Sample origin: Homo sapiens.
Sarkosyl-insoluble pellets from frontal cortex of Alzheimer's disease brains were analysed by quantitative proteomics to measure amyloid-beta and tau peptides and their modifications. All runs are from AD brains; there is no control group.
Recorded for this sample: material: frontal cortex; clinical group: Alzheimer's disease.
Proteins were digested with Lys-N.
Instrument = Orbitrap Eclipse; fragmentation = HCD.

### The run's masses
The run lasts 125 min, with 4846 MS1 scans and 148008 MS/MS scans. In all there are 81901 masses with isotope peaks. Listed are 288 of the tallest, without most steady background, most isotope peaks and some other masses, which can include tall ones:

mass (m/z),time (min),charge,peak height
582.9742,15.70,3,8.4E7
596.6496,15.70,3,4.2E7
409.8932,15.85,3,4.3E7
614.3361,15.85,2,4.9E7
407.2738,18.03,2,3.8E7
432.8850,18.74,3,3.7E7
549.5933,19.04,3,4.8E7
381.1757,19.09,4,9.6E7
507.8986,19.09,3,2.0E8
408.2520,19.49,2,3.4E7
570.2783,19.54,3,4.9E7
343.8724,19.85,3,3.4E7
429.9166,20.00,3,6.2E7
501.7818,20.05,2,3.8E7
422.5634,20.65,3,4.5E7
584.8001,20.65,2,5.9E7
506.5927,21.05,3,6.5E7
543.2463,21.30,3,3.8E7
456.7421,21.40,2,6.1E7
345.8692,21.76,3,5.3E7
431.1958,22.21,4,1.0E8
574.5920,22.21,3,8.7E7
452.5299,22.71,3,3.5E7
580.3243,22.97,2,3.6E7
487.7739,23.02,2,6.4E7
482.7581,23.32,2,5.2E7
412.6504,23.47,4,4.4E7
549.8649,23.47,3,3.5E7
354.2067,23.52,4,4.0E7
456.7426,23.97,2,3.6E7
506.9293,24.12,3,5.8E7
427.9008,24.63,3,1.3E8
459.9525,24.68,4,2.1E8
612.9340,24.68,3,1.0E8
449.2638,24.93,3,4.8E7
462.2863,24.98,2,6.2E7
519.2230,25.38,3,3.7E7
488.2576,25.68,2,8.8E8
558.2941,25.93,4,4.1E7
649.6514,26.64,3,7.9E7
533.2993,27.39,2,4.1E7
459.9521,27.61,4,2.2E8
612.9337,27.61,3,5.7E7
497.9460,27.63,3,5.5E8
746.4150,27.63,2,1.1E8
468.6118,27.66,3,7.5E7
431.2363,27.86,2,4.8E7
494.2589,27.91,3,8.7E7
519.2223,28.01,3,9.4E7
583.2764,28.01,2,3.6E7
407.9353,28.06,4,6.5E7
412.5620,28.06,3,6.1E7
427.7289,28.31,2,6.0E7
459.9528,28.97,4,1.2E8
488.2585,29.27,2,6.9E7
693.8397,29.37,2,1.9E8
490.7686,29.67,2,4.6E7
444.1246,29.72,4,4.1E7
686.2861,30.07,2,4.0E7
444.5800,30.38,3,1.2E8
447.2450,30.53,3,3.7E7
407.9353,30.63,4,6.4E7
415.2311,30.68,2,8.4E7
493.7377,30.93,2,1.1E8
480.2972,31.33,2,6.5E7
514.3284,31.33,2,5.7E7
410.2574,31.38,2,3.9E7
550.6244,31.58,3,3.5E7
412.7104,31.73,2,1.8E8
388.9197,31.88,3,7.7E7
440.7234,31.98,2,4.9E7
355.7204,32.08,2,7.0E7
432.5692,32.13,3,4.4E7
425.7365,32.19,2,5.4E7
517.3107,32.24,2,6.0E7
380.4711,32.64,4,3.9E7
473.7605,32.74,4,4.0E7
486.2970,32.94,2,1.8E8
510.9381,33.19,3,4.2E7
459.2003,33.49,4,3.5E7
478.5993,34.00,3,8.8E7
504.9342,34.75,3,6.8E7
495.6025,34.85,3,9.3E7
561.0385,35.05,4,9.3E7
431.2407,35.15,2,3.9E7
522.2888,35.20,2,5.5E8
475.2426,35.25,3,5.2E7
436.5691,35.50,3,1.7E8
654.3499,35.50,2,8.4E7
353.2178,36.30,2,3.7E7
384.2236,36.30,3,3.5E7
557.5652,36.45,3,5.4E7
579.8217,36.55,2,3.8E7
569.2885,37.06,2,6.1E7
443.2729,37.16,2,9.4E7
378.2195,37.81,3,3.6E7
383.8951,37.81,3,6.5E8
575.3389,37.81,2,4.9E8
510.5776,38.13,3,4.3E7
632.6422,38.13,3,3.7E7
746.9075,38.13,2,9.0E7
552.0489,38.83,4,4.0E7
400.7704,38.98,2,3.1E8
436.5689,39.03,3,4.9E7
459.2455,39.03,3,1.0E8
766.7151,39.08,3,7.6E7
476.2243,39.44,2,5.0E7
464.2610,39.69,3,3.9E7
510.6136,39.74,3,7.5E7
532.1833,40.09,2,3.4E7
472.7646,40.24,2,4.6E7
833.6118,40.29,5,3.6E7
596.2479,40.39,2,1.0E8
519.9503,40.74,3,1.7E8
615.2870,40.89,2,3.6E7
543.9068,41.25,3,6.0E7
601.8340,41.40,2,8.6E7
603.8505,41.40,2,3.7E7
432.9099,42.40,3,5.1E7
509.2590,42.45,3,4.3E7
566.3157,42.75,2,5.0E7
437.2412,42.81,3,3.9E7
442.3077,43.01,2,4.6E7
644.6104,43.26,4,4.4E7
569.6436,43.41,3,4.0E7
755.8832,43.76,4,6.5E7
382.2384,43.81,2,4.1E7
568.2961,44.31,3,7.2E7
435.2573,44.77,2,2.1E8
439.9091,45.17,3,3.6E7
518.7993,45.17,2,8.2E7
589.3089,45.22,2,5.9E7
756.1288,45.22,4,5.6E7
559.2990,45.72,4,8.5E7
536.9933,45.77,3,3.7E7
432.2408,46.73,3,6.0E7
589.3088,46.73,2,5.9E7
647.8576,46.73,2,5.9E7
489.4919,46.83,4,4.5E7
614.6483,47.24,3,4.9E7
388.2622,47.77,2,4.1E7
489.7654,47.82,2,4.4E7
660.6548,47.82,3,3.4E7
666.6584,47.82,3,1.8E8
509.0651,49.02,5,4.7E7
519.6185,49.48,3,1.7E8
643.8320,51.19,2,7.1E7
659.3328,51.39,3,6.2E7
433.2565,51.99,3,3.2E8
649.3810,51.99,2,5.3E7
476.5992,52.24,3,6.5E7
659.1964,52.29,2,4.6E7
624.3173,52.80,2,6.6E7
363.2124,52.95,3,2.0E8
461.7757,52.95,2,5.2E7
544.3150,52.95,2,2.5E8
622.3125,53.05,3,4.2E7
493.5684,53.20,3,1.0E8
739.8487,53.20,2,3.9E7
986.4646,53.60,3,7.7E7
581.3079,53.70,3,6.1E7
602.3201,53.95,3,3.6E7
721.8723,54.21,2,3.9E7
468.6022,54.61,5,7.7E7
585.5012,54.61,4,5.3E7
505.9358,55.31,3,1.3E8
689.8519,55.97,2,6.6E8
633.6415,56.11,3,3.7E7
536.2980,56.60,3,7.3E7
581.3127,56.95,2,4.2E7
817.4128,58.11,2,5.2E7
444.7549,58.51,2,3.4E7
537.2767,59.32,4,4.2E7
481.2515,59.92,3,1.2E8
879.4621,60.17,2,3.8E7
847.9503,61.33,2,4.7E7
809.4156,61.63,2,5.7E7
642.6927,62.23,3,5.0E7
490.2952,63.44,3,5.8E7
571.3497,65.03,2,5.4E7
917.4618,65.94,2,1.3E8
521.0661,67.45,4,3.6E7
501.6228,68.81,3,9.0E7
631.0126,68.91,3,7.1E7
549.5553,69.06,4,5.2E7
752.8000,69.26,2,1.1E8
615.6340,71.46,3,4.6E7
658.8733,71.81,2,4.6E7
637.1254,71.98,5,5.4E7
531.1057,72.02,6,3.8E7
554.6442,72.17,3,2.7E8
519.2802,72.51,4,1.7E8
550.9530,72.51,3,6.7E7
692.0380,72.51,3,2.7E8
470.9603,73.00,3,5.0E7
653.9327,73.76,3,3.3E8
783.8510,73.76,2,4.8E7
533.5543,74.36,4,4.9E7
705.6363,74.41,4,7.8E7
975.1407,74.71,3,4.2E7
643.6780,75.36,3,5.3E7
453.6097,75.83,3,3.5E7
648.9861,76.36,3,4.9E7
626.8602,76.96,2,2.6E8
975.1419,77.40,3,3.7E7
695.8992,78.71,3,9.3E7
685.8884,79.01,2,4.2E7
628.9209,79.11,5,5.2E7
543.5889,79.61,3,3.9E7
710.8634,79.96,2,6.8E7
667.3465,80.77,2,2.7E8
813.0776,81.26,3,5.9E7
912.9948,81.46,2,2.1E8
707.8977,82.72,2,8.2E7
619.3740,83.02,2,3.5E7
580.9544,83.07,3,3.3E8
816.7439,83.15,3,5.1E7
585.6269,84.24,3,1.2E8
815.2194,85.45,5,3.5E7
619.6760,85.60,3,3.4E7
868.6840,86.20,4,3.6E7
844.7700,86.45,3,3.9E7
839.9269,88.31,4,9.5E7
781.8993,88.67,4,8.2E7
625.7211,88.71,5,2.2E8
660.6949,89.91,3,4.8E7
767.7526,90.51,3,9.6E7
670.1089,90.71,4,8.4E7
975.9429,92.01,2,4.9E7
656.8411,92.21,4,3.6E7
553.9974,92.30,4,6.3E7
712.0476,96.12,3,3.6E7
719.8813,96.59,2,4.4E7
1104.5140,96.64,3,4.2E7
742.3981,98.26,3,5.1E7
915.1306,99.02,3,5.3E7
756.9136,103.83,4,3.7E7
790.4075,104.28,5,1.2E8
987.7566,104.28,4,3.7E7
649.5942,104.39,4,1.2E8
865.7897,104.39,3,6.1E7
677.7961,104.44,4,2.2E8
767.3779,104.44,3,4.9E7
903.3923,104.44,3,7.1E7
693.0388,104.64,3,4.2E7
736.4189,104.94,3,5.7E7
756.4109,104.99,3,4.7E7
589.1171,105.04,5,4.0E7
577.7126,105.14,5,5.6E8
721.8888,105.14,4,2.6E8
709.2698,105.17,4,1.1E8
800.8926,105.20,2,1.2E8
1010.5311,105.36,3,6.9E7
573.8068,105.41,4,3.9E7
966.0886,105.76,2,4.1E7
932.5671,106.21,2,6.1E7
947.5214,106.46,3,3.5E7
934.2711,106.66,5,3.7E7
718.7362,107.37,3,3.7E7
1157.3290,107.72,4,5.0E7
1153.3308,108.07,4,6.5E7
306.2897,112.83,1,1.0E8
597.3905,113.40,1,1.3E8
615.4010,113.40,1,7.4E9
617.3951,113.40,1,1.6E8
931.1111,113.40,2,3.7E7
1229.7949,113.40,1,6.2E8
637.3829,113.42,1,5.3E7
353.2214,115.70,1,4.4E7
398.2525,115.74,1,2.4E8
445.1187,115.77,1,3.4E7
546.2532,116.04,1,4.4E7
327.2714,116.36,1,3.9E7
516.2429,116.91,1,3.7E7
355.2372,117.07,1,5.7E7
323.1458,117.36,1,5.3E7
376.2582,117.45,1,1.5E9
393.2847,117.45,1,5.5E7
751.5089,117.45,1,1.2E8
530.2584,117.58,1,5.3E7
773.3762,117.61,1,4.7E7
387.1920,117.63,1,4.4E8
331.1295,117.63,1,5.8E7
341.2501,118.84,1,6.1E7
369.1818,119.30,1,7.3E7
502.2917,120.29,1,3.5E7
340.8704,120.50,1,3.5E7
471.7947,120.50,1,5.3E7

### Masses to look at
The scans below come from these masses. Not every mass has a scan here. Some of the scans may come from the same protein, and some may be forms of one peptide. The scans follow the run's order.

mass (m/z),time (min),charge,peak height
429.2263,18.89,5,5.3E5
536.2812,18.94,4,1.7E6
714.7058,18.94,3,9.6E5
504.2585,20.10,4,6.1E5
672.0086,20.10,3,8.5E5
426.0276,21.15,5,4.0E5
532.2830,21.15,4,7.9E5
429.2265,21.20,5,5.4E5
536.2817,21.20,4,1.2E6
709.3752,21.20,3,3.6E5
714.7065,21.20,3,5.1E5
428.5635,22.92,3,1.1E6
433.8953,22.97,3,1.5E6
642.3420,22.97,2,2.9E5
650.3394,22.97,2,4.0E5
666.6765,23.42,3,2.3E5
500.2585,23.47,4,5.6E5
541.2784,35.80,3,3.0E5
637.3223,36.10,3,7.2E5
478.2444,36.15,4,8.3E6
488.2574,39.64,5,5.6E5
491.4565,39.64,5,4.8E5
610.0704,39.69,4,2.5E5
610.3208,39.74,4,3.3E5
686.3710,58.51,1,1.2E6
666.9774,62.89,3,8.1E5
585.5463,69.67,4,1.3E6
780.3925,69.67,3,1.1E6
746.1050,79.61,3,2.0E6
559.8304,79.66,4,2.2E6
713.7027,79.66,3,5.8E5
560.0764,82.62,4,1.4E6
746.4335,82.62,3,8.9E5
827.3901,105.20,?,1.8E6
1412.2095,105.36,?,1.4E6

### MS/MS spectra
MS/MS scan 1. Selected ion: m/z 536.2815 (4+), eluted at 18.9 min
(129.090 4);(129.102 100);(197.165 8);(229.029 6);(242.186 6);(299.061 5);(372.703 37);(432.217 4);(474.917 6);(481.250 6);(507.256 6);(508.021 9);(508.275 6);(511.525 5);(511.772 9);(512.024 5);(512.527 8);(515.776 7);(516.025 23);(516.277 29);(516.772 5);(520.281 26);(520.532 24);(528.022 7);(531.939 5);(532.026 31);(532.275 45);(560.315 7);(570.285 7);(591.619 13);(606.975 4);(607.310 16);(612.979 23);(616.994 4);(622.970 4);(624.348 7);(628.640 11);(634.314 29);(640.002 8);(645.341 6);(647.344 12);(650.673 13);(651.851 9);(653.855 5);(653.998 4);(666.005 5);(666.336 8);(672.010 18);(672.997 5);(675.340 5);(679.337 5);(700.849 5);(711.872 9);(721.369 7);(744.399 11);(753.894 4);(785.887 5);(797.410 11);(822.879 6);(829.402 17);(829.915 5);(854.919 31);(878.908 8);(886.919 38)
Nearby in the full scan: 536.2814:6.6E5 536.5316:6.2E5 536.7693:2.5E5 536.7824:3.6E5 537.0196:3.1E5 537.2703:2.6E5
Likeliest peptide: KLKDSEAELQRRHEQM[Oxidation]K
Reliability: 0.99
Competing matches: none found
Protein: Septin-7 (SEPTIN7, Q16181)
Explained peaks: 129.10 = y1-H2O, 242.19 = b2, 481.25 = y11³⁺, 520.28 = p-CH4SO⁴⁺, 520.53 = p-CH4SO⁴⁺+i, 532.03 = p-NH3⁴⁺, 532.28 = p-NH3⁴⁺+i, 591.62 = y14³⁺, 616.99 = b15³⁺, 634.31 = y15³⁺, 666.01 = b16³⁺, 666.34 = b16³⁺+i, 672.01 = y16³⁺, 721.37 = y11²⁺, 753.89 = y12-CH4SO²⁺, 785.89 = y12²⁺, 797.41 = y13-CH4SO²⁺, 829.40 = y13²⁺, 854.92 = y14-CH4SO²⁺, 886.92 = y14²⁺

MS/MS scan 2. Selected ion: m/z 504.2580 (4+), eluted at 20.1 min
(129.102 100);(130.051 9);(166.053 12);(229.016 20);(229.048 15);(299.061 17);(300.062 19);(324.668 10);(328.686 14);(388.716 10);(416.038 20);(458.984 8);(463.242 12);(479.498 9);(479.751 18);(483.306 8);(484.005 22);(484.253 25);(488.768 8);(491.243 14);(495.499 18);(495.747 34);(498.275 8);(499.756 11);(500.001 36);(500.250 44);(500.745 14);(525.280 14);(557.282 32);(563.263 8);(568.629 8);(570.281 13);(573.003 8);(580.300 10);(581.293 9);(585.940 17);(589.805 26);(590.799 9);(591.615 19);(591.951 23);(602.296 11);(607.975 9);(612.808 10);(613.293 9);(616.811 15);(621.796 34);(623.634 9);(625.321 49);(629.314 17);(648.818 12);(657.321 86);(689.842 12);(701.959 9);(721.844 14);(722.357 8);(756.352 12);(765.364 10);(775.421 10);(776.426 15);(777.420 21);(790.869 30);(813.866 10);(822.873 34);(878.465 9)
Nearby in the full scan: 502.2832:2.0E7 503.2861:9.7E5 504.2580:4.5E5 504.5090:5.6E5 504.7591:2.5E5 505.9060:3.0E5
Compared with scan 1, the neutral mass is about 128.09 Da lighter. Shifted by that mass, divided by the ion's charge: that scan's y11²⁺ to 657.32 (y10²⁺ here), y12²⁺ to 721.84 (y11²⁺ here), y13²⁺ to 765.36 (y12²⁺ here), y14²⁺ to 822.87 (y13²⁺ here), y15³⁺ to 591.62 (y14³⁺ here).
Likeliest peptide: KLKDSEAELQRRHEQM[Oxidation]
Reliability: 0.99
Competing matches: none found
Protein: Septin-7 (SEPTIN7, Q16181)
Explained peaks: 166.05 = y1, 499.76 = p-H2O⁴⁺, 500.00 = p-NH3⁴⁺, 500.25 = p-NH3⁴⁺+i, 500.75 = y7²⁺, 525.28 = y8-CH4SO²⁺, 557.28 = y8²⁺, 589.81 = y9-CH4SO²⁺, 591.62 = y14³⁺, 591.95 = y14³⁺+i, 612.81 = y9-H2O²⁺, 613.29 = y9-NH3²⁺, 621.80 = y9²⁺, 625.32 = y10-CH4SO²⁺, 629.31 = y15³⁺, 648.82 = y10-NH3²⁺, 657.32 = y10²⁺, 689.84 = y11-CH4SO²⁺, 721.84 = y11²⁺, 756.35 = y12-H2O²⁺, 765.36 = y12²⁺, 790.87 = y13-CH4SO²⁺, 813.87 = y13-H2O²⁺, 822.87 = y13²⁺

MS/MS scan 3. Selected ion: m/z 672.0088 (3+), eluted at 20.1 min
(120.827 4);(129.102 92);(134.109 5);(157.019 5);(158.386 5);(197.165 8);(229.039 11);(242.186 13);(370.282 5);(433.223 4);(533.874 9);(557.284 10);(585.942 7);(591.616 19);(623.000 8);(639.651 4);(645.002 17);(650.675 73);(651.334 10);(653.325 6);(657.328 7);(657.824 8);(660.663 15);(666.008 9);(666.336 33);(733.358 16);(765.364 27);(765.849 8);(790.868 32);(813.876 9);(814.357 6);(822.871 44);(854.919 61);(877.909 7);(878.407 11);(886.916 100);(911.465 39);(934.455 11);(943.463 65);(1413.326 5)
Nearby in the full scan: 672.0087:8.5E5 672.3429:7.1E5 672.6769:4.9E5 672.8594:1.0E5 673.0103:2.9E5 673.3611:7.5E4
Same neutral mass as scan 2, in a different charge state and at about the same time. Shared peaks include that scan's y8²⁺, y10²⁺, y12²⁺, y13²⁺ and y14³⁺.
Likeliest peptide: KLKDSEAELQRRHEQM[Oxidation]
Reliability: 0.90
Competing matches: none found
Protein: Septin-7 (SEPTIN7, Q16181)
Explained peaks: 242.19 = b2, 370.28 = b3, 557.28 = y8²⁺, 591.62 = y14³⁺, 650.68 = p-CH4SO³⁺, 657.33 = y10²⁺, 657.82 = y10²⁺+i, 666.01 = p-H2O³⁺, 666.34 = p-NH3³⁺, 733.36 = y12-CH4SO²⁺, 765.36 = y12²⁺, 813.88 = y13-H2O²⁺, 814.36 = y13-NH3²⁺, 822.87 = y13²⁺, 854.92 = y14-CH4SO²⁺, 877.91 = y14-H2O²⁺, 878.41 = y14-NH3²⁺, 886.92 = y14²⁺, 911.47 = y15-CH4SO²⁺, 934.46 = y15-H2O²⁺, 943.46 = y15²⁺

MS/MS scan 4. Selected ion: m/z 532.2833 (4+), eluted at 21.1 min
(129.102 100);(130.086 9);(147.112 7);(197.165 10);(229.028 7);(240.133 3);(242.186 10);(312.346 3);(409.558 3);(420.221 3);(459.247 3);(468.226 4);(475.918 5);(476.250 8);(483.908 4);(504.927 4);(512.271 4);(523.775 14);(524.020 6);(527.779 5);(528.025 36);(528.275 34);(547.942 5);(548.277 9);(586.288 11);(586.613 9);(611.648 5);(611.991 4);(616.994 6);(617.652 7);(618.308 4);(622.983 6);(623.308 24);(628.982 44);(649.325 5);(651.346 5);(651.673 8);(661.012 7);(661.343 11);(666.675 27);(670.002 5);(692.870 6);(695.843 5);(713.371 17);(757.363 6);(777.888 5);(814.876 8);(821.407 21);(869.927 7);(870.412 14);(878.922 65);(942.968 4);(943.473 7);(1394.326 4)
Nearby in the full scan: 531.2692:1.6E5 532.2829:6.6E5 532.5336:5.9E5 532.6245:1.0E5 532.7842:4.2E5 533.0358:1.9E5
Against scan 1, the neutral mass is about 15.99 Da lighter. Shared peaks include that scan's b2 and b15³⁺. Moved by the same mass, divided by the ion's charge: that scan's y11²⁺ to 713.37, y11³⁺ to 475.92, y12²⁺ to 777.89, y13²⁺ to 821.41, y14²⁺ to 878.92.
Likeliest peptide: KLKDSEAELQRRHEQMK
Reliability: 0.99
Competing matches: none found
Protein: Septin-7 (SEPTIN7, Q16181)
Explained peaks: 129.10 = y1-H2O, 130.09 = y1-NH3, 147.11 = y1, 242.19 = b2, 475.92 = y11³⁺, 476.25 = y11³⁺+i, 527.78 = p-H2O⁴⁺, 528.03 = p-NH3⁴⁺, 528.28 = p-NH3⁴⁺+i, 547.94 = y13³⁺, 548.28 = y8-NH3²⁺, 586.29 = y14³⁺, 616.99 = b15³⁺, 628.98 = y15³⁺, 666.68 = y16³⁺, 713.37 = y11²⁺, 777.89 = y12²⁺, 821.41 = y13²⁺, 870.41 = y14-NH3²⁺, 878.92 = y14²⁺, 942.97 = y15²⁺, 943.47 = y15²⁺+i

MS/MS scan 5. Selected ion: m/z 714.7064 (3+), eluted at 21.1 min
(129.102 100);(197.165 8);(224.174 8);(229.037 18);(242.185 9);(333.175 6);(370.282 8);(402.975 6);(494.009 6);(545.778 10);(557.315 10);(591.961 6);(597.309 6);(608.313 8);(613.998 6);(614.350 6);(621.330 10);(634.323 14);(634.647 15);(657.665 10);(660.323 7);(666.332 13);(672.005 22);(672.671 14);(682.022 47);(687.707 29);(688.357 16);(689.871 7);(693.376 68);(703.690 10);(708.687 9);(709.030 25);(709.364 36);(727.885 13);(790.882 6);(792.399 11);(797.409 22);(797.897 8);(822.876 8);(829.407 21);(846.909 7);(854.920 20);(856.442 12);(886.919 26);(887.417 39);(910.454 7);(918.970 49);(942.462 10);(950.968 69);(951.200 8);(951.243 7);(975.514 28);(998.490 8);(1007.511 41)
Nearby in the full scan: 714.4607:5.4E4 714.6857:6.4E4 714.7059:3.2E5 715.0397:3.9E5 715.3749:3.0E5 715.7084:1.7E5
The same neutral mass as scan 1, in a different charge state, but 2 min later. The peaks in common include that scan's b2, y13²⁺, y14²⁺ and y16³⁺.
Likeliest peptide: KLKDSEAELQRRHEQM[Oxidation]K
Reliability: 0.90
Competing matches: none found
Protein: Septin-7 (SEPTIN7, Q16181)
Explained peaks: 129.10 = y1-H2O, 224.17 = b2-H2O, 242.19 = b2, 370.28 = b3, 621.33 = y9²⁺, 672.01 = y16³⁺, 693.38 = p-CH4SO³⁺, 709.03 = p-NH3³⁺, 709.36 = p-NH3³⁺+i, 797.41 = y13-CH4SO²⁺, 829.41 = y13²⁺, 854.92 = y14-CH4SO²⁺, 886.92 = y14²⁺, 887.42 = y14²⁺+i, 918.97 = y15-CH4SO²⁺, 942.46 = y15-NH3²⁺, 950.97 = y15²⁺, 975.51 = y16-CH4SO²⁺, 1007.51 = y16²⁺

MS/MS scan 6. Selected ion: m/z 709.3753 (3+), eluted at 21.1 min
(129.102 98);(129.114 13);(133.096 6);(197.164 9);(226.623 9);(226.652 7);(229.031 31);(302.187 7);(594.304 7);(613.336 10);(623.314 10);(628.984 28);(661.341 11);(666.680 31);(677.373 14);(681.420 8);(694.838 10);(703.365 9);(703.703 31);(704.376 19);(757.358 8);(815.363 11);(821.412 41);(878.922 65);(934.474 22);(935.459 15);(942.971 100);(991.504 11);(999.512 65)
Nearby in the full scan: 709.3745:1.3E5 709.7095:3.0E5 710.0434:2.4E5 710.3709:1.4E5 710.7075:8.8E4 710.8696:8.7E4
Same neutral mass as scan 4, at another charge and at about the same time. Shared peaks include that scan's y13²⁺, y14²⁺, y15²⁺, y15³⁺ and y16³⁺.
Likeliest peptide: KLKDSEAELQRRHEQMK
Reliability: 0.90
Competing matches: none found
Protein: Septin-7 (SEPTIN7, Q16181)
Explained peaks: 129.10 = y1-H2O, 129.11 = immonium R, 613.34 = y9²⁺, 628.98 = y15³⁺, 666.68 = y16³⁺, 703.37 = p-H2O³⁺, 703.70 = p-NH3³⁺, 704.38 = y11-H2O²⁺, 821.41 = y13²⁺, 878.92 = y14²⁺, 942.97 = y15²⁺, 999.51 = y16²⁺

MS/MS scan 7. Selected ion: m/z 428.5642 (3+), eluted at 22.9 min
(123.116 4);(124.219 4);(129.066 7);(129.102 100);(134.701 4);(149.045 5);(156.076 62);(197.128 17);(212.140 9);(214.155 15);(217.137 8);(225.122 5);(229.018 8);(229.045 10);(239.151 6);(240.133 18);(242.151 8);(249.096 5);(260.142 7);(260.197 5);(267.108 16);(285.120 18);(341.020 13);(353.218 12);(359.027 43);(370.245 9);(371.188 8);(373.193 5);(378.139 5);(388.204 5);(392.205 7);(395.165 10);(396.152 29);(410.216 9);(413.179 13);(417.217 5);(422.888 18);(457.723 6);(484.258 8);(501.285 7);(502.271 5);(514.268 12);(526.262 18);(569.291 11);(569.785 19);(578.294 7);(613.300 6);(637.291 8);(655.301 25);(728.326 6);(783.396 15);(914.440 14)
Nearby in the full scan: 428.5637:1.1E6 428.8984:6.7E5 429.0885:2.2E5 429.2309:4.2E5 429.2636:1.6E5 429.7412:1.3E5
Likeliest peptide: KQIMKEIQEH
Reliability: 0.99
Competing matches: none found
Protein: Septin-7 (SEPTIN7, Q16181)
Explained peaks: 156.08 = y1, 214.16 = QI-CO internal, 239.15 = b2-H2O, 240.13 = b2-NH3, 242.15 = QI internal, 260.14 = MK internal, 267.11 = y2-H2O, 285.12 = y2, 353.22 = b3-NH3, 370.25 = b3, 373.19 = QIM internal, 392.21 = y6²⁺, 395.17 = y3-H2O, 396.15 = y3-NH3, 413.18 = y3, 422.89 = p-NH3³⁺, 457.72 = y7²⁺, 484.26 = b4-NH3, 501.29 = b4, 502.27 = IMKE internal, 514.27 = y8²⁺, 526.26 = y4, 569.29 = y9-H2O²⁺, 569.79 = y9-NH3²⁺, 578.29 = y9²⁺, 637.29 = y5-H2O, 655.30 = y5, 783.40 = y6, 914.44 = y7

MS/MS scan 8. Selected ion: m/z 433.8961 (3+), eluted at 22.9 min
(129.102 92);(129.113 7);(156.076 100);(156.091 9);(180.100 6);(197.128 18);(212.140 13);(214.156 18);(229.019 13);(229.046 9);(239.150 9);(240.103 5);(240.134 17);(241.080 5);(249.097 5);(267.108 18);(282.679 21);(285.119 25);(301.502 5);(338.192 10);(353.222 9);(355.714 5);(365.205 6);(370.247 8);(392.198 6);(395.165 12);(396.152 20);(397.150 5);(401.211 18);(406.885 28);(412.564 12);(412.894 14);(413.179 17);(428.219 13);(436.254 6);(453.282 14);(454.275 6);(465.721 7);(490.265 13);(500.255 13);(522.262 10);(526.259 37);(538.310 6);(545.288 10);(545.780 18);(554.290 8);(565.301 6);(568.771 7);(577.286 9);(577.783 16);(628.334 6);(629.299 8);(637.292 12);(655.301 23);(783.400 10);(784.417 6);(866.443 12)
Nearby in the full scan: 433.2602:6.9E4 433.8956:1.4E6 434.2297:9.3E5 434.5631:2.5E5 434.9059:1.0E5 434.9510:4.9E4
Relative to scan 7, the neutral mass is about 16.00 Da heavier. The peaks in common include that scan's b3, y1, y2, y3, y4, y5, y6 and y6²⁺. Moved by the same mass, divided by the ion's charge: that scan's y7²⁺ to 465.72, y8²⁺ to 522.26.
Likeliest peptide: KQIM[Oxidation]KEIQEH
Reliability: 0.99
Competing matches: none found
Protein: Septin-7 (SEPTIN7, Q16181)
Explained peaks: 156.08 = y1, 239.15 = b2-H2O, 240.13 = b2-NH3, 267.11 = y2-H2O, 285.12 = y2, 353.22 = b3-NH3, 370.25 = b3, 392.20 = y6²⁺, 395.17 = y3-H2O, 396.15 = y3-NH3, 412.56 = p-CH4SO³⁺, 413.18 = y3, 428.22 = p-NH3³⁺, 453.28 = b4-CH4SO, 465.72 = y7²⁺, 490.27 = y8-CH4SO²⁺, 500.26 = b4-NH3, 522.26 = y8²⁺, 526.26 = y4, 577.29 = y9-H2O²⁺, 577.78 = y9-NH3²⁺, 637.29 = y5-H2O, 655.30 = y5, 783.40 = y6

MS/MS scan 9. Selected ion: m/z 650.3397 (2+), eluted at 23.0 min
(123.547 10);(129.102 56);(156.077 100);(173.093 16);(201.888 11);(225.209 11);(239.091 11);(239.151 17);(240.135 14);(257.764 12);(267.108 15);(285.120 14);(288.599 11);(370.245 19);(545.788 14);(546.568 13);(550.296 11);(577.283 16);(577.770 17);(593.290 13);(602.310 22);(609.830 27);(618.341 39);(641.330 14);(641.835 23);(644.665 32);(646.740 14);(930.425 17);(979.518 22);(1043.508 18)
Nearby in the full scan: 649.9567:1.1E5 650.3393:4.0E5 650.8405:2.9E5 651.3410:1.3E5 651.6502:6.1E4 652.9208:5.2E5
Same neutral mass as scan 8, in a different charge state and at about the same time. Recurring here: scan 8's b3, y1 and y2.
Likeliest peptide: KQIM[Oxidation]KEIQEH
Reliability: 0.90
Competing matches: none found
Protein: Septin-7 (SEPTIN7, Q16181)
Explained peaks: 156.08 = y1, 239.15 = b2-H2O, 240.14 = b2-NH3, 267.11 = y2-H2O, 285.12 = y2, 370.25 = b3, 577.28 = y9-H2O²⁺, 577.77 = y9-NH3²⁺, 618.34 = p-CH4SO²⁺, 641.33 = p-H2O²⁺, 641.84 = p-NH3²⁺, 930.43 = y7, 979.52 = y8-CH4SO, 1043.51 = y8

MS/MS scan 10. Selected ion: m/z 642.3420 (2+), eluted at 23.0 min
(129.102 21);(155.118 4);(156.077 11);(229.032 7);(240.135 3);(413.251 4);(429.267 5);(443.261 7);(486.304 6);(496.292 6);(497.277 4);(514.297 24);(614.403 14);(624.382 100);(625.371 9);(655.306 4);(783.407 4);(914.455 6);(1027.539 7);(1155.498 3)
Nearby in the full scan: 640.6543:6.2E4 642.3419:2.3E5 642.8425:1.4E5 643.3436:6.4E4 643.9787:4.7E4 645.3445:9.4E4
Same neutral mass as scan 7, at another charge and at about the same time. Shared peaks include scan 7's y1, y5, y6 and y7.
Likeliest peptide: KQIMKEIQEH
Reliability: 0.90
Competing matches: none found
Protein: Septin-7 (SEPTIN7, Q16181)
Explained peaks: 156.08 = y1, 240.14 = b2-NH3, 655.31 = y5, 783.41 = y6, 914.46 = y7, 1027.54 = y8

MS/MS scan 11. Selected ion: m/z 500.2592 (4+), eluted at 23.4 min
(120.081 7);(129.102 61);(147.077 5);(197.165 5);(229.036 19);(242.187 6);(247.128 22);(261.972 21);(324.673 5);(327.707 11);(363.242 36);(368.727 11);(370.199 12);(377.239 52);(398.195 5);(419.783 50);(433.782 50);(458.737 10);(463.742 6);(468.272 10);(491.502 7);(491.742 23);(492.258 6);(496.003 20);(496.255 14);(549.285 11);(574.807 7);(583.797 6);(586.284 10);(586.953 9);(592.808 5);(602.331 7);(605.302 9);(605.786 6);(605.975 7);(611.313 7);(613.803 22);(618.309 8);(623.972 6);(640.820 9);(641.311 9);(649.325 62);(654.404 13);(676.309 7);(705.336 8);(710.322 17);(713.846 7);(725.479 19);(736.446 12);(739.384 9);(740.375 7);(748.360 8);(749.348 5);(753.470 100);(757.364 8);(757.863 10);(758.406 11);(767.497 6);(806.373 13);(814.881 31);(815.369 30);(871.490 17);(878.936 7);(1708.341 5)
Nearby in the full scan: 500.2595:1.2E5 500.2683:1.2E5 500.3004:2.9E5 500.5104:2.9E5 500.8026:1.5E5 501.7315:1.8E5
Relative to scan 2, the neutral mass is about 16.00 Da lighter. Moved by the same mass, divided by the ion's charge: scan 2's y8²⁺ to 549.29, y9²⁺ to 613.80, y10²⁺ to 649.33, y11²⁺ to 713.85, y12²⁺ to 757.36.
Likeliest peptide: KLKDSEAELQRRHEQM
Reliability: 0.99
Competing matches: none found
Protein: Septin-7 (SEPTIN7, Q16181)
Explained peaks: 242.19 = b2, 496.00 = p-NH3⁴⁺, 496.26 = p-NH3⁴⁺+i, 549.29 = y8²⁺, 586.28 = y14³⁺, 605.30 = y9-NH3²⁺, 613.80 = y9²⁺, 623.97 = y15³⁺, 640.82 = y10-NH3²⁺, 649.33 = y10²⁺, 705.34 = y11-NH3²⁺, 713.85 = y11²⁺, 748.36 = y12-H2O²⁺, 757.36 = y12²⁺, 757.86 = y12²⁺+i, 806.37 = y13-NH3²⁺, 814.88 = y13²⁺, 878.94 = y14²⁺

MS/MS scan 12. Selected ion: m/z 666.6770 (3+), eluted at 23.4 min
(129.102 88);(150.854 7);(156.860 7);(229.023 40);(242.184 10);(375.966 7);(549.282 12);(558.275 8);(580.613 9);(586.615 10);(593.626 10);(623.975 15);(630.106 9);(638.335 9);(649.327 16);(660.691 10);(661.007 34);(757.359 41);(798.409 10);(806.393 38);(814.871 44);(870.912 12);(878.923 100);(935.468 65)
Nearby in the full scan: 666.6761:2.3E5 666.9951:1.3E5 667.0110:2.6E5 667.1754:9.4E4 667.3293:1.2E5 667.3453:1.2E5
The same neutral mass as scan 11, at another charge and at about the same time. Recurring here: that scan's b2, y8²⁺, y10²⁺, y12²⁺, y13²⁺, y14²⁺ and y15³⁺.
Likeliest peptide: KLKDSEAELQRRHEQM
Reliability: 0.90
Competing matches: none found
Protein: Septin-7 (SEPTIN7, Q16181)
Explained peaks: 242.18 = b2, 549.28 = y8²⁺, 623.98 = y15³⁺, 649.33 = y10²⁺, 661.01 = p-NH3³⁺, 757.36 = y12²⁺, 814.87 = y13²⁺, 878.92 = y14²⁺, 935.47 = y15²⁺

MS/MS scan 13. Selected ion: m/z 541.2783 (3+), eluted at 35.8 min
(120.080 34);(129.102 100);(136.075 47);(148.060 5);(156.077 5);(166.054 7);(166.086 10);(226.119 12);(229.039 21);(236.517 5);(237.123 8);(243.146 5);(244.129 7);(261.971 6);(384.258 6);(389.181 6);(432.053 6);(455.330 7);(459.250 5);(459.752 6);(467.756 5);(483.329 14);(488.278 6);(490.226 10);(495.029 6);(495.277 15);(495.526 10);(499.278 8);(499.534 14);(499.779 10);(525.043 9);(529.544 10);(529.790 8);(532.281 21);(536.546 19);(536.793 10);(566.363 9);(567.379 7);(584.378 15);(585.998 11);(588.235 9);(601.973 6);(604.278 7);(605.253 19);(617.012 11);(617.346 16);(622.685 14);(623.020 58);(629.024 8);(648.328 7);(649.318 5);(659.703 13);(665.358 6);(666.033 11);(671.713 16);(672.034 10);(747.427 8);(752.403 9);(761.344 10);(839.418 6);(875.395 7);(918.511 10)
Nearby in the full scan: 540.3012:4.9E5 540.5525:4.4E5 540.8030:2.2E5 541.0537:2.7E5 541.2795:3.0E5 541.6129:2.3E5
Likeliest peptide: KLAAVTYNGVDNN[Deamidated]KN
Reliability: 0.45
Competing matches: KLAAVTYNGVDN[Deamidated]NKN (0.35); KLAAVTYNGVDNNKN[Deamidated] (0.20)
Too few site-determining ions to place the modification firmly.
Protein: Septin-7 (SEPTIN7, Q16181)
Explained peaks (first sequence): 136.08 = immonium Y, 243.15 = y2-H2O, 244.13 = y2-NH3, 384.26 = b4, 459.75 = b9²⁺, 483.33 = b5, 490.23 = y4, 566.36 = b6-H2O, 584.38 = b6, 588.24 = y5-NH3, 605.25 = y5, 747.43 = b7, 761.34 = y7, 875.40 = y8, 918.51 = b9

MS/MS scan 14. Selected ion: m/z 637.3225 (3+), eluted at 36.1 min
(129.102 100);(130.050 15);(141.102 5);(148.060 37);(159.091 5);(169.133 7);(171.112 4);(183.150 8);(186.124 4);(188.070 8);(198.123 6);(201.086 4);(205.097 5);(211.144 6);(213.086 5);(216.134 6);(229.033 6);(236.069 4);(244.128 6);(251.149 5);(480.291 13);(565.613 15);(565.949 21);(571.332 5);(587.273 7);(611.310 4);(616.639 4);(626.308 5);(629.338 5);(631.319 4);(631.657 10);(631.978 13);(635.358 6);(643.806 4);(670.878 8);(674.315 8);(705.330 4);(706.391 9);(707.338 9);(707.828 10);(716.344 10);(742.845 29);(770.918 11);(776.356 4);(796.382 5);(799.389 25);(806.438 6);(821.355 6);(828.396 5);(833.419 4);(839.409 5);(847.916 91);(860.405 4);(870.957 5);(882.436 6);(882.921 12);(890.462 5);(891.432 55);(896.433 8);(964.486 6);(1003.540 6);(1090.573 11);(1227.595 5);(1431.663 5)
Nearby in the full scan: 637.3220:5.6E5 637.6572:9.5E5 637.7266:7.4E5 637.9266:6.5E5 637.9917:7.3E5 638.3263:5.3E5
Likeliest peptide: KSPLAQMEEERREHVA
Reliability: 0.90
Competing matches: none found
Protein: Septin-7 (SEPTIN7, Q16181)
Explained peaks: 171.11 = y2-H2O, 198.12 = b2-H2O, 216.13 = b2, 565.61 = y14³⁺, 565.95 = y14³⁺+i, 631.32 = p-H2O³⁺, 742.85 = y12²⁺, 799.39 = y13²⁺, 839.41 = y14-NH3²⁺, 847.92 = y14²⁺, 882.92 = y15-NH3²⁺, 891.43 = y15²⁺

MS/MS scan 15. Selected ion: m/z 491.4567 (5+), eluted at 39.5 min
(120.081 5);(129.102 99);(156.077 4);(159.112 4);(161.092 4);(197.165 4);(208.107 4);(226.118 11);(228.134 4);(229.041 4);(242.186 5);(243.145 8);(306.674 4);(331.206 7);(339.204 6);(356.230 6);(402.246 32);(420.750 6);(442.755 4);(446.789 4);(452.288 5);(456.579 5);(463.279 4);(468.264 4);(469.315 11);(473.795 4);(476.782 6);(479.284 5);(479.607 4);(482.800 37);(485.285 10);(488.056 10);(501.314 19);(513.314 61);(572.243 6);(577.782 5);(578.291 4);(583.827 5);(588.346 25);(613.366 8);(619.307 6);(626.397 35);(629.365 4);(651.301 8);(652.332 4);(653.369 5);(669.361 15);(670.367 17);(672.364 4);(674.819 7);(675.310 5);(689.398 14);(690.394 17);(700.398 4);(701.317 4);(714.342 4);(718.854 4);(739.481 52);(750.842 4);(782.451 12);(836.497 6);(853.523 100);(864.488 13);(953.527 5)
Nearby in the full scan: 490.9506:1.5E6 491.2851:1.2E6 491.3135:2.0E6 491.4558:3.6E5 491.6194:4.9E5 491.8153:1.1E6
Likeliest peptide: KGQLTKSPLAQM[Oxidation]EEERREHVA
Reliability: 0.60
Competing matches: another sequence or form (0.40)
Protein: Septin-7 (SEPTIN7, Q16181), if the peptide is right
Explained peaks: 420.75 = b8²⁺, 488.06 = p-NH3⁵⁺, 577.78 = y9²⁺, 651.30 = y10²⁺, 750.84 = y12²⁺
Probable co-eluting peptide: KAINQGGLTSVAVRG (3+), giving 331.21 = y3, 402.25 = y4, 501.31 = y5, 588.35 = y6, 689.40 = y7, 782.45 = b8

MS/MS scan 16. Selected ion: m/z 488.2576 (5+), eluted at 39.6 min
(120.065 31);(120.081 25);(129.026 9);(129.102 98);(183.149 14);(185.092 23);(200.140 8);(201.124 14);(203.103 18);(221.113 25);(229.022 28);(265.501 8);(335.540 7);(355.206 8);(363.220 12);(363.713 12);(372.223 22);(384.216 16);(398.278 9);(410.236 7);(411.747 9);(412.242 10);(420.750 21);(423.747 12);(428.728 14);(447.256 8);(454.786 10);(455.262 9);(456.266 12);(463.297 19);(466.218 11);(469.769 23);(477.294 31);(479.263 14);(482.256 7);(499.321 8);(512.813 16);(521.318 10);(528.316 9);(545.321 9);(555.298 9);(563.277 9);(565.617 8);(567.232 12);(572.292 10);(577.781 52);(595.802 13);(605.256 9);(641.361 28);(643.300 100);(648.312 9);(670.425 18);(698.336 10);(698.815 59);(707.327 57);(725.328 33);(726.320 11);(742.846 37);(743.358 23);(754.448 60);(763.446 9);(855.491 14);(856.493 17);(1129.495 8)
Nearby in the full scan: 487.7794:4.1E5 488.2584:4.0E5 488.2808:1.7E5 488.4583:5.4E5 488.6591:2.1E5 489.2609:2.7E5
Likeliest peptide: KGQLTKSPLAQMEEERREHVA
Reliability: 0.90
Competing matches: none found
Protein: Septin-7 (SEPTIN7, Q16181)
Explained peaks: 363.22 = b7-H2O²⁺, 363.71 = b7-NH3²⁺, 372.22 = b7²⁺, 384.22 = y6²⁺, 410.24 = b4-NH3, 411.75 = b8-H2O²⁺, 412.24 = b8-NH3²⁺, 420.75 = b8²⁺, 477.29 = b9²⁺, 512.81 = b10²⁺, 528.32 = b5, 565.62 = y14³⁺, 577.78 = y9²⁺, 643.30 = y10²⁺, 698.34 = y11-H2O²⁺, 698.82 = y11-NH3²⁺, 707.33 = y11²⁺, 742.85 = y12²⁺

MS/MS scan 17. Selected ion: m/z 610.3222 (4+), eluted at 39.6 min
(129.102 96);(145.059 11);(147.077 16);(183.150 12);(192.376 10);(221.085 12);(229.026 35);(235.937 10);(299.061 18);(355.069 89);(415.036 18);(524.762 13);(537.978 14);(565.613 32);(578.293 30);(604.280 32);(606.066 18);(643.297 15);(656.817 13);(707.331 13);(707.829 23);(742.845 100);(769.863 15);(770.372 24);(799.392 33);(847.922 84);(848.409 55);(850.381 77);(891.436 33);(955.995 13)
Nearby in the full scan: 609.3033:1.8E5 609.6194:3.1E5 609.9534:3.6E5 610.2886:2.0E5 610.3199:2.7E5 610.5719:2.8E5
Likeliest peptide: KGQLTKSPLAQMEEERREHVA via the M+1 peak
Reliability: 0.90
Competing matches: none found
Protein: Septin-7 (SEPTIN7, Q16181)
Explained peaks: 565.61 = y14³⁺, 643.30 = y10²⁺, 707.33 = y11²⁺, 707.83 = y11²⁺+i, 742.85 = y12²⁺, 799.39 = y13²⁺, 847.92 = y14²⁺, 891.44 = y15²⁺

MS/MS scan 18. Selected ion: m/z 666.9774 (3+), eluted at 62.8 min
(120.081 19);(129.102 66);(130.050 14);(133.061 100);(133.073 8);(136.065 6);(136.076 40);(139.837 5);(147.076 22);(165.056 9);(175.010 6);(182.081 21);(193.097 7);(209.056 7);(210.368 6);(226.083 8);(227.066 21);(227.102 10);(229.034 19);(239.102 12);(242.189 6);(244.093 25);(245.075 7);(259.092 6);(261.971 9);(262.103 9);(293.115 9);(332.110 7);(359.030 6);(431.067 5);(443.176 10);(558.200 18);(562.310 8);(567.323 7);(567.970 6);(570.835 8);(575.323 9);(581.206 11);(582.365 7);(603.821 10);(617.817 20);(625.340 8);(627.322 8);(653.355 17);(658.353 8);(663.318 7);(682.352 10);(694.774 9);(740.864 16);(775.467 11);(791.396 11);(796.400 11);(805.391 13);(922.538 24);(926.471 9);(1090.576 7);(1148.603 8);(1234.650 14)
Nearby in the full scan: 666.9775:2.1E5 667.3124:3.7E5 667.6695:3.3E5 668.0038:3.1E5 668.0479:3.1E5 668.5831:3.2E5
Likeliest peptide: KIKIYEFPETDDEEEN
Reliability: 0.90
Competing matches: none found
Protein: Septin-7 (SEPTIN7, Q16181)
Explained peaks: 120.08 = immonium F, 133.06 = y1, 136.08 = immonium Y, 242.19 = b2, 244.09 = y2-H2O, 245.08 = y2-NH3, 262.10 = y2, 332.11 = TDD internal, 443.18 = PETD internal, 558.20 = PETDD internal, 625.34 = b10²⁺, 775.47 = b6, 922.54 = b7

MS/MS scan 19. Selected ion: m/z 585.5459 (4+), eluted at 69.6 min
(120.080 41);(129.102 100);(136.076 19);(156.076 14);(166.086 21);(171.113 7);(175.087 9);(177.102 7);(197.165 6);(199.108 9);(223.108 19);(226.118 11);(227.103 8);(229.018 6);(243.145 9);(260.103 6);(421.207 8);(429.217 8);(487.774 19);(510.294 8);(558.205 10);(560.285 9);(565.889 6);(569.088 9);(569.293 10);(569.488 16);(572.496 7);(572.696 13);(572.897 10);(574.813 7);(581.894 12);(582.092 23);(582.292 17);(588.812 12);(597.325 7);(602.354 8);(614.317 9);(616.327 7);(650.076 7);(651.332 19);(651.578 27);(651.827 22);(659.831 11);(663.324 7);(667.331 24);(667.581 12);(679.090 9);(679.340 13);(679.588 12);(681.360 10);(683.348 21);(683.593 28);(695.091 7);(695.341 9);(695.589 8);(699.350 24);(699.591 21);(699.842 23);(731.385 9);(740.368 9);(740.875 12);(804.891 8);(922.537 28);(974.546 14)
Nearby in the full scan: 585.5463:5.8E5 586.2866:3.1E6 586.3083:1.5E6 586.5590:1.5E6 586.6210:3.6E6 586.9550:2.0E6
Likeliest peptide: KIKIYEFPETDDEEENKLV
Reliability: 0.90
Competing matches: none found
Protein: Septin-7 (SEPTIN7, Q16181)
Explained peaks: 120.08 = immonium F, 136.08 = immonium Y, 510.29 = b8²⁺, 574.81 = b9²⁺, 602.35 = y5, 616.33 = b10-H2O²⁺, 731.39 = y6, 740.37 = b12²⁺, 740.88 = b12²⁺+i, 804.89 = b13²⁺, 922.54 = b7

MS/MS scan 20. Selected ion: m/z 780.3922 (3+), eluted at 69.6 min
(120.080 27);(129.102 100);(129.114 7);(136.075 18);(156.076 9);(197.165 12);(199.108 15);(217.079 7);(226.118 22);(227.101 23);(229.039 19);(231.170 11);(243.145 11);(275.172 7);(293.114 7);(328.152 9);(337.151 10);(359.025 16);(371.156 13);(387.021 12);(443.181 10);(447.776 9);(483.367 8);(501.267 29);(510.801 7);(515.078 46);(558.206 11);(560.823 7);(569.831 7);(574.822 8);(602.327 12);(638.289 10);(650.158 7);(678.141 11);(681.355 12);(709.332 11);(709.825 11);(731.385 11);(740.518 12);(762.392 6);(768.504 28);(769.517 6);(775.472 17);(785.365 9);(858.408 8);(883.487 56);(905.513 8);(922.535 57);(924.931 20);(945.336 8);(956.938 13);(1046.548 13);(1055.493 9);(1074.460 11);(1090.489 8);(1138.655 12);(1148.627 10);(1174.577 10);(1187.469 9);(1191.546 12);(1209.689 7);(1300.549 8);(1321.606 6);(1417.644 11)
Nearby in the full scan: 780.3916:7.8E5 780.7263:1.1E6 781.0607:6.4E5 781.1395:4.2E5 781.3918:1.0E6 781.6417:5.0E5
Same neutral mass as scan 19, at another charge and at about the same time. Recurring here: that scan's b7, b9²⁺ and y6.
Likeliest peptide: KIKIYEFPETDDEEENKLV
Reliability: 0.90
Competing matches: none found
Protein: Septin-7 (SEPTIN7, Q16181)
Explained peaks: 120.08 = immonium F, 136.08 = immonium Y, 231.17 = y2, 328.15 = PET internal, 443.18 = PETD internal, 483.37 = b4, 558.21 = PETDD internal, 574.82 = b9²⁺, 709.33 = y12²⁺, 731.39 = y6, 775.47 = b6, 905.51 = b7-NH3, 922.54 = b7, 924.93 = b15-H2O²⁺, 1090.49 = y9, 1148.63 = b9, 1191.55 = y10, 1417.64 = y12

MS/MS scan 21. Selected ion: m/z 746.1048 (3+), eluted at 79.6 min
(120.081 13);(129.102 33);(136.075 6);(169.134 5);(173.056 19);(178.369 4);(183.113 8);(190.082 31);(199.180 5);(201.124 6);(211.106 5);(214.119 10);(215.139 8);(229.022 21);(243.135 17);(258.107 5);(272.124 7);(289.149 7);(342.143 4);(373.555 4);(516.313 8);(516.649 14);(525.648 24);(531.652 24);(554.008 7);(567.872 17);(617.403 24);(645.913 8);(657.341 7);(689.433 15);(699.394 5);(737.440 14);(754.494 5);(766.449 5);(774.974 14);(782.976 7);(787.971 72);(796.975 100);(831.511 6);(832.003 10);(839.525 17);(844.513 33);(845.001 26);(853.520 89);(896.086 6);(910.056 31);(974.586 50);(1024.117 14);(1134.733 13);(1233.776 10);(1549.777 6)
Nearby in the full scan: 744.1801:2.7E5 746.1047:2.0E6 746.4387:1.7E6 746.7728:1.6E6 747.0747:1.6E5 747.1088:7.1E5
Likeliest peptide: KIKDRLPLAVVGSNTIIEVNG
Reliability: 0.99
Competing matches: none found
Protein: Septin-7 (SEPTIN7, Q16181)
Explained peaks: 173.06 = y2-NH3, 190.08 = y2, 214.12 = VN internal, 215.14 = TI internal, 243.14 = IE internal, 272.12 = y3-NH3, 289.15 = y3, 567.87 = b10²⁺, 617.40 = b11²⁺, 645.91 = b12²⁺, 689.43 = b13²⁺, 737.44 = b14-H2O²⁺, 754.49 = b6, 787.97 = b15-H2O²⁺, 796.98 = b15²⁺, 844.51 = b16-H2O²⁺, 845.00 = b16-NH3²⁺, 853.52 = b16²⁺, 910.06 = b17²⁺, 974.59 = b18²⁺, 1024.12 = b19²⁺, 1134.73 = b10

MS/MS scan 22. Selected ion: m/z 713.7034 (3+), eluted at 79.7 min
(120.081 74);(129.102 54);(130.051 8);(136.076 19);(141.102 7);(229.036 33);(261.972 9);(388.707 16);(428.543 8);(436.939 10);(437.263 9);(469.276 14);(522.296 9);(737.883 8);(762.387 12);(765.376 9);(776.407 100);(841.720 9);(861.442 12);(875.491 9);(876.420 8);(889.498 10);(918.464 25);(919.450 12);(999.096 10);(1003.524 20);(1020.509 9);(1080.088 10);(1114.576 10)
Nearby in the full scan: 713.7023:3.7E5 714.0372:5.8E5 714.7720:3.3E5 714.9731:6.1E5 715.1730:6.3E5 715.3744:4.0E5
Likeliest peptide: KNLE[Carbamidomethyl]GYVGFANLPNQVYR
Reliability: 0.30
Competing matches: another sequence or form (0.70)
Protein: Septin-7 (SEPTIN7, Q16181), if the peptide is right
Explained peaks: 120.08 = immonium F, 136.08 = immonium Y, 388.71 = y6²⁺, 762.39 = b6, 776.41 = y6, 861.44 = b7, 889.50 = y7, 918.46 = b8, 1003.52 = y8

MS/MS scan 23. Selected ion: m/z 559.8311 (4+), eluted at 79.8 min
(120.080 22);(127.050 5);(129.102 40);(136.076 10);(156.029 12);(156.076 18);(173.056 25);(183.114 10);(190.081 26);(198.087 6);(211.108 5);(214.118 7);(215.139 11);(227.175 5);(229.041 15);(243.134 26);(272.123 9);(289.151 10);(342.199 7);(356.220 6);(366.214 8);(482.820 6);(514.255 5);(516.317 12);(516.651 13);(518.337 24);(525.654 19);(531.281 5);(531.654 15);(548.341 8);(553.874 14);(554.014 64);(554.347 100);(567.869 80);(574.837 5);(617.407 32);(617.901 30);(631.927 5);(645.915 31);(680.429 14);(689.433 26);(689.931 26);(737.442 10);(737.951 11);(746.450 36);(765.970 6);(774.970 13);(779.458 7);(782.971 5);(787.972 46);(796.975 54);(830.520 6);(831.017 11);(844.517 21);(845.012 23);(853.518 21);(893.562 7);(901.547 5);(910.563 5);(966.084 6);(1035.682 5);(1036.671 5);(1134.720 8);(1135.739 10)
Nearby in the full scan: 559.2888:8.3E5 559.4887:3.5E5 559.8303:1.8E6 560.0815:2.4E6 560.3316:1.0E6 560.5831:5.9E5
Same neutral mass as scan 21, at another charge and at about the same time. The peaks in common include that scan's b10²⁺, b11²⁺, b12²⁺, b13²⁺, b15²⁺, b16²⁺, y2 and y3.
Likeliest peptide: KIKDRLPLAVVGSNTIIEVNG
Reliability: 0.99
Competing matches: none found
Protein: Septin-7 (SEPTIN7, Q16181)
Explained peaks: 173.06 = y2-NH3, 190.08 = y2, 214.12 = VN internal, 215.14 = TI internal, 227.18 = II internal, 243.13 = IE internal, 272.12 = y3-NH3, 289.15 = y3, 342.20 = IEV internal, 356.22 = IIE internal, 482.82 = b8²⁺, 514.26 = y5-NH3, 518.34 = b9²⁺, 531.28 = y5, 531.65 = b15³⁺, 567.87 = b10²⁺, 617.41 = b11²⁺, 645.92 = b12²⁺, 680.43 = b13-H2O²⁺, 689.43 = b13²⁺, 689.93 = b13²⁺+i, 737.44 = b14-H2O²⁺, 737.95 = b14-NH3²⁺, 746.45 = b14²⁺, 787.97 = b15-H2O²⁺, 796.98 = b15²⁺, 844.52 = b16-H2O²⁺, 845.01 = b16-NH3²⁺, 853.52 = b16²⁺, 901.55 = b17-NH3²⁺, 966.08 = b18-NH3²⁺, 1035.68 = b9, 1134.72 = b10

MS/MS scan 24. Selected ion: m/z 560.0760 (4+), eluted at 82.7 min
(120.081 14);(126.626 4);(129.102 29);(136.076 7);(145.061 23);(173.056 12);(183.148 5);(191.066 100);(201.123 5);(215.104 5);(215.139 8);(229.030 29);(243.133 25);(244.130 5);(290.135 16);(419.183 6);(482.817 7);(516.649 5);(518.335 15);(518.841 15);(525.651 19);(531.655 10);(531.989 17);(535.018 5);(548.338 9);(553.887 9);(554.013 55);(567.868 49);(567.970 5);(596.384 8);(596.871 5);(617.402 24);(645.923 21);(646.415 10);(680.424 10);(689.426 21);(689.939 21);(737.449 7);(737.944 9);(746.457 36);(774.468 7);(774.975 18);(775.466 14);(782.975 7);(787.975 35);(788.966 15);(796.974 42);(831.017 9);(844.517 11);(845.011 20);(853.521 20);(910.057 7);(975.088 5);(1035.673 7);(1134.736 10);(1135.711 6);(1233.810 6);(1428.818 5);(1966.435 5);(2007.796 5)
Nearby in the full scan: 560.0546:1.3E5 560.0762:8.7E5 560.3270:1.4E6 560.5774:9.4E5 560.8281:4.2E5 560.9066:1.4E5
Relative to scan 23, the neutral mass is about 0.98 Da heavier. Recurring here: that scan's b10²⁺, b11²⁺, b12²⁺, b13²⁺, b14²⁺, b15²⁺, b15³⁺ and b16²⁺. Moved by the same mass: that scan's y2 to 191.07, y3 to 290.14.
Likeliest peptide: KIKDRLPLAVVGSNTIIEVN[Deamidated]G
Reliability: 0.98
Competing matches: none found
Protein: Septin-7 (SEPTIN7, Q16181)
Explained peaks: 145.06 = GS internal, 173.06 = y2-H2O, 191.07 = y2, 215.10 = VN[Deamidated] internal, 215.14 = TI internal, 243.13 = IE internal, 244.13 = KD internal, 290.14 = y3, 419.18 = y4, 482.82 = b8²⁺, 518.34 = b9²⁺, 518.84 = b9²⁺+i, 531.66 = b15³⁺, 531.99 = b15³⁺+i, 567.87 = b10²⁺, 617.40 = b11²⁺, 645.92 = b12²⁺, 680.42 = b13-H2O²⁺, 689.43 = b13²⁺, 737.45 = b14-H2O²⁺, 737.94 = b14-NH3²⁺, 746.46 = b14²⁺, 787.98 = b15-H2O²⁺, 796.97 = b15²⁺, 844.52 = b16-H2O²⁺, 845.01 = b16-NH3²⁺, 853.52 = b16²⁺, 910.06 = b17²⁺, 1035.67 = b9, 1134.74 = b10, 1233.81 = b11

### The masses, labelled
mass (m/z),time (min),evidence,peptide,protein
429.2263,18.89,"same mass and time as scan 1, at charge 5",KLKDSEAELQRRHEQM[Oxidation]K,SEPTIN7
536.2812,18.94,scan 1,KLKDSEAELQRRHEQM[Oxidation]K,SEPTIN7
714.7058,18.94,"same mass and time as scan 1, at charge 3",KLKDSEAELQRRHEQM[Oxidation]K,SEPTIN7
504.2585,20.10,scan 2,KLKDSEAELQRRHEQM[Oxidation],SEPTIN7
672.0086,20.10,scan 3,KLKDSEAELQRRHEQM[Oxidation],SEPTIN7
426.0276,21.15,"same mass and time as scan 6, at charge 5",KLKDSEAELQRRHEQMK,SEPTIN7
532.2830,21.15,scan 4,KLKDSEAELQRRHEQMK,SEPTIN7
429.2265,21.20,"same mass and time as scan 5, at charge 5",KLKDSEAELQRRHEQM[Oxidation]K,SEPTIN7
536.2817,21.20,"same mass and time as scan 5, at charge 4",KLKDSEAELQRRHEQM[Oxidation]K,SEPTIN7
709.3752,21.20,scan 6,KLKDSEAELQRRHEQMK,SEPTIN7
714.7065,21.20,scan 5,KLKDSEAELQRRHEQM[Oxidation]K,SEPTIN7
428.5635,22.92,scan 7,KQIMKEIQEH,SEPTIN7
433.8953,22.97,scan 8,KQIM[Oxidation]KEIQEH,SEPTIN7
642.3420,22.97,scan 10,KQIMKEIQEH,SEPTIN7
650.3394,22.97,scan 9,KQIM[Oxidation]KEIQEH,SEPTIN7
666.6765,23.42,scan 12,KLKDSEAELQRRHEQM,SEPTIN7
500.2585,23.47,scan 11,KLKDSEAELQRRHEQM,SEPTIN7
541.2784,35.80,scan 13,KLAAVTYNGVDNN[Deamidated]KN (site uncertain),SEPTIN7
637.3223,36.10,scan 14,KSPLAQMEEERREHVA,SEPTIN7
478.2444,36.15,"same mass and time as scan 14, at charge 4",KSPLAQMEEERREHVA,SEPTIN7
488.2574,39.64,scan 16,KGQLTKSPLAQMEEERREHVA,SEPTIN7
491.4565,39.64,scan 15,KGQLTKSPLAQM[Oxidation]EEERREHVA (uncertain),"SEPTIN7, if the peptide is right"
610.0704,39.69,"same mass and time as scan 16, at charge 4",KGQLTKSPLAQMEEERREHVA,SEPTIN7
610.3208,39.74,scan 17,KGQLTKSPLAQMEEERREHVA via the M+1 peak,SEPTIN7
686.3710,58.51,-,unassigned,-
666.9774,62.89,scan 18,KIKIYEFPETDDEEEN,SEPTIN7
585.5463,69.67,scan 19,KIKIYEFPETDDEEENKLV,SEPTIN7
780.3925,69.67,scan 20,KIKIYEFPETDDEEENKLV,SEPTIN7
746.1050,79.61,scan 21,KIKDRLPLAVVGSNTIIEVNG,SEPTIN7
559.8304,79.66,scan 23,KIKDRLPLAVVGSNTIIEVNG,SEPTIN7
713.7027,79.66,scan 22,KNLE[Carbamidomethyl]GYVGFANLPNQVYR (only a guess),"SEPTIN7, if the peptide is right"
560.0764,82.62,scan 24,KIKDRLPLAVVGSNTIIEVN[Deamidated]G,SEPTIN7
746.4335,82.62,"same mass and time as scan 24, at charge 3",KIKDRLPLAVVGSNTIIEVN[Deamidated]G,SEPTIN7
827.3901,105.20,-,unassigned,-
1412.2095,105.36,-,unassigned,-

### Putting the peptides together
- Scans 1, 2, 3, 4, 5, 6, 7, 8, 9, 10, 11, 12, 13, 14, 16, 17, 18, 19, 20, 21, 23 and 24: 9 peptides of Septin-7 (SEPTIN7, Q16181). These scans cover residues 209-237, 239-259, 313-348 and 371-387 of its 437 residues. Scans 15 and 22 may belong here too.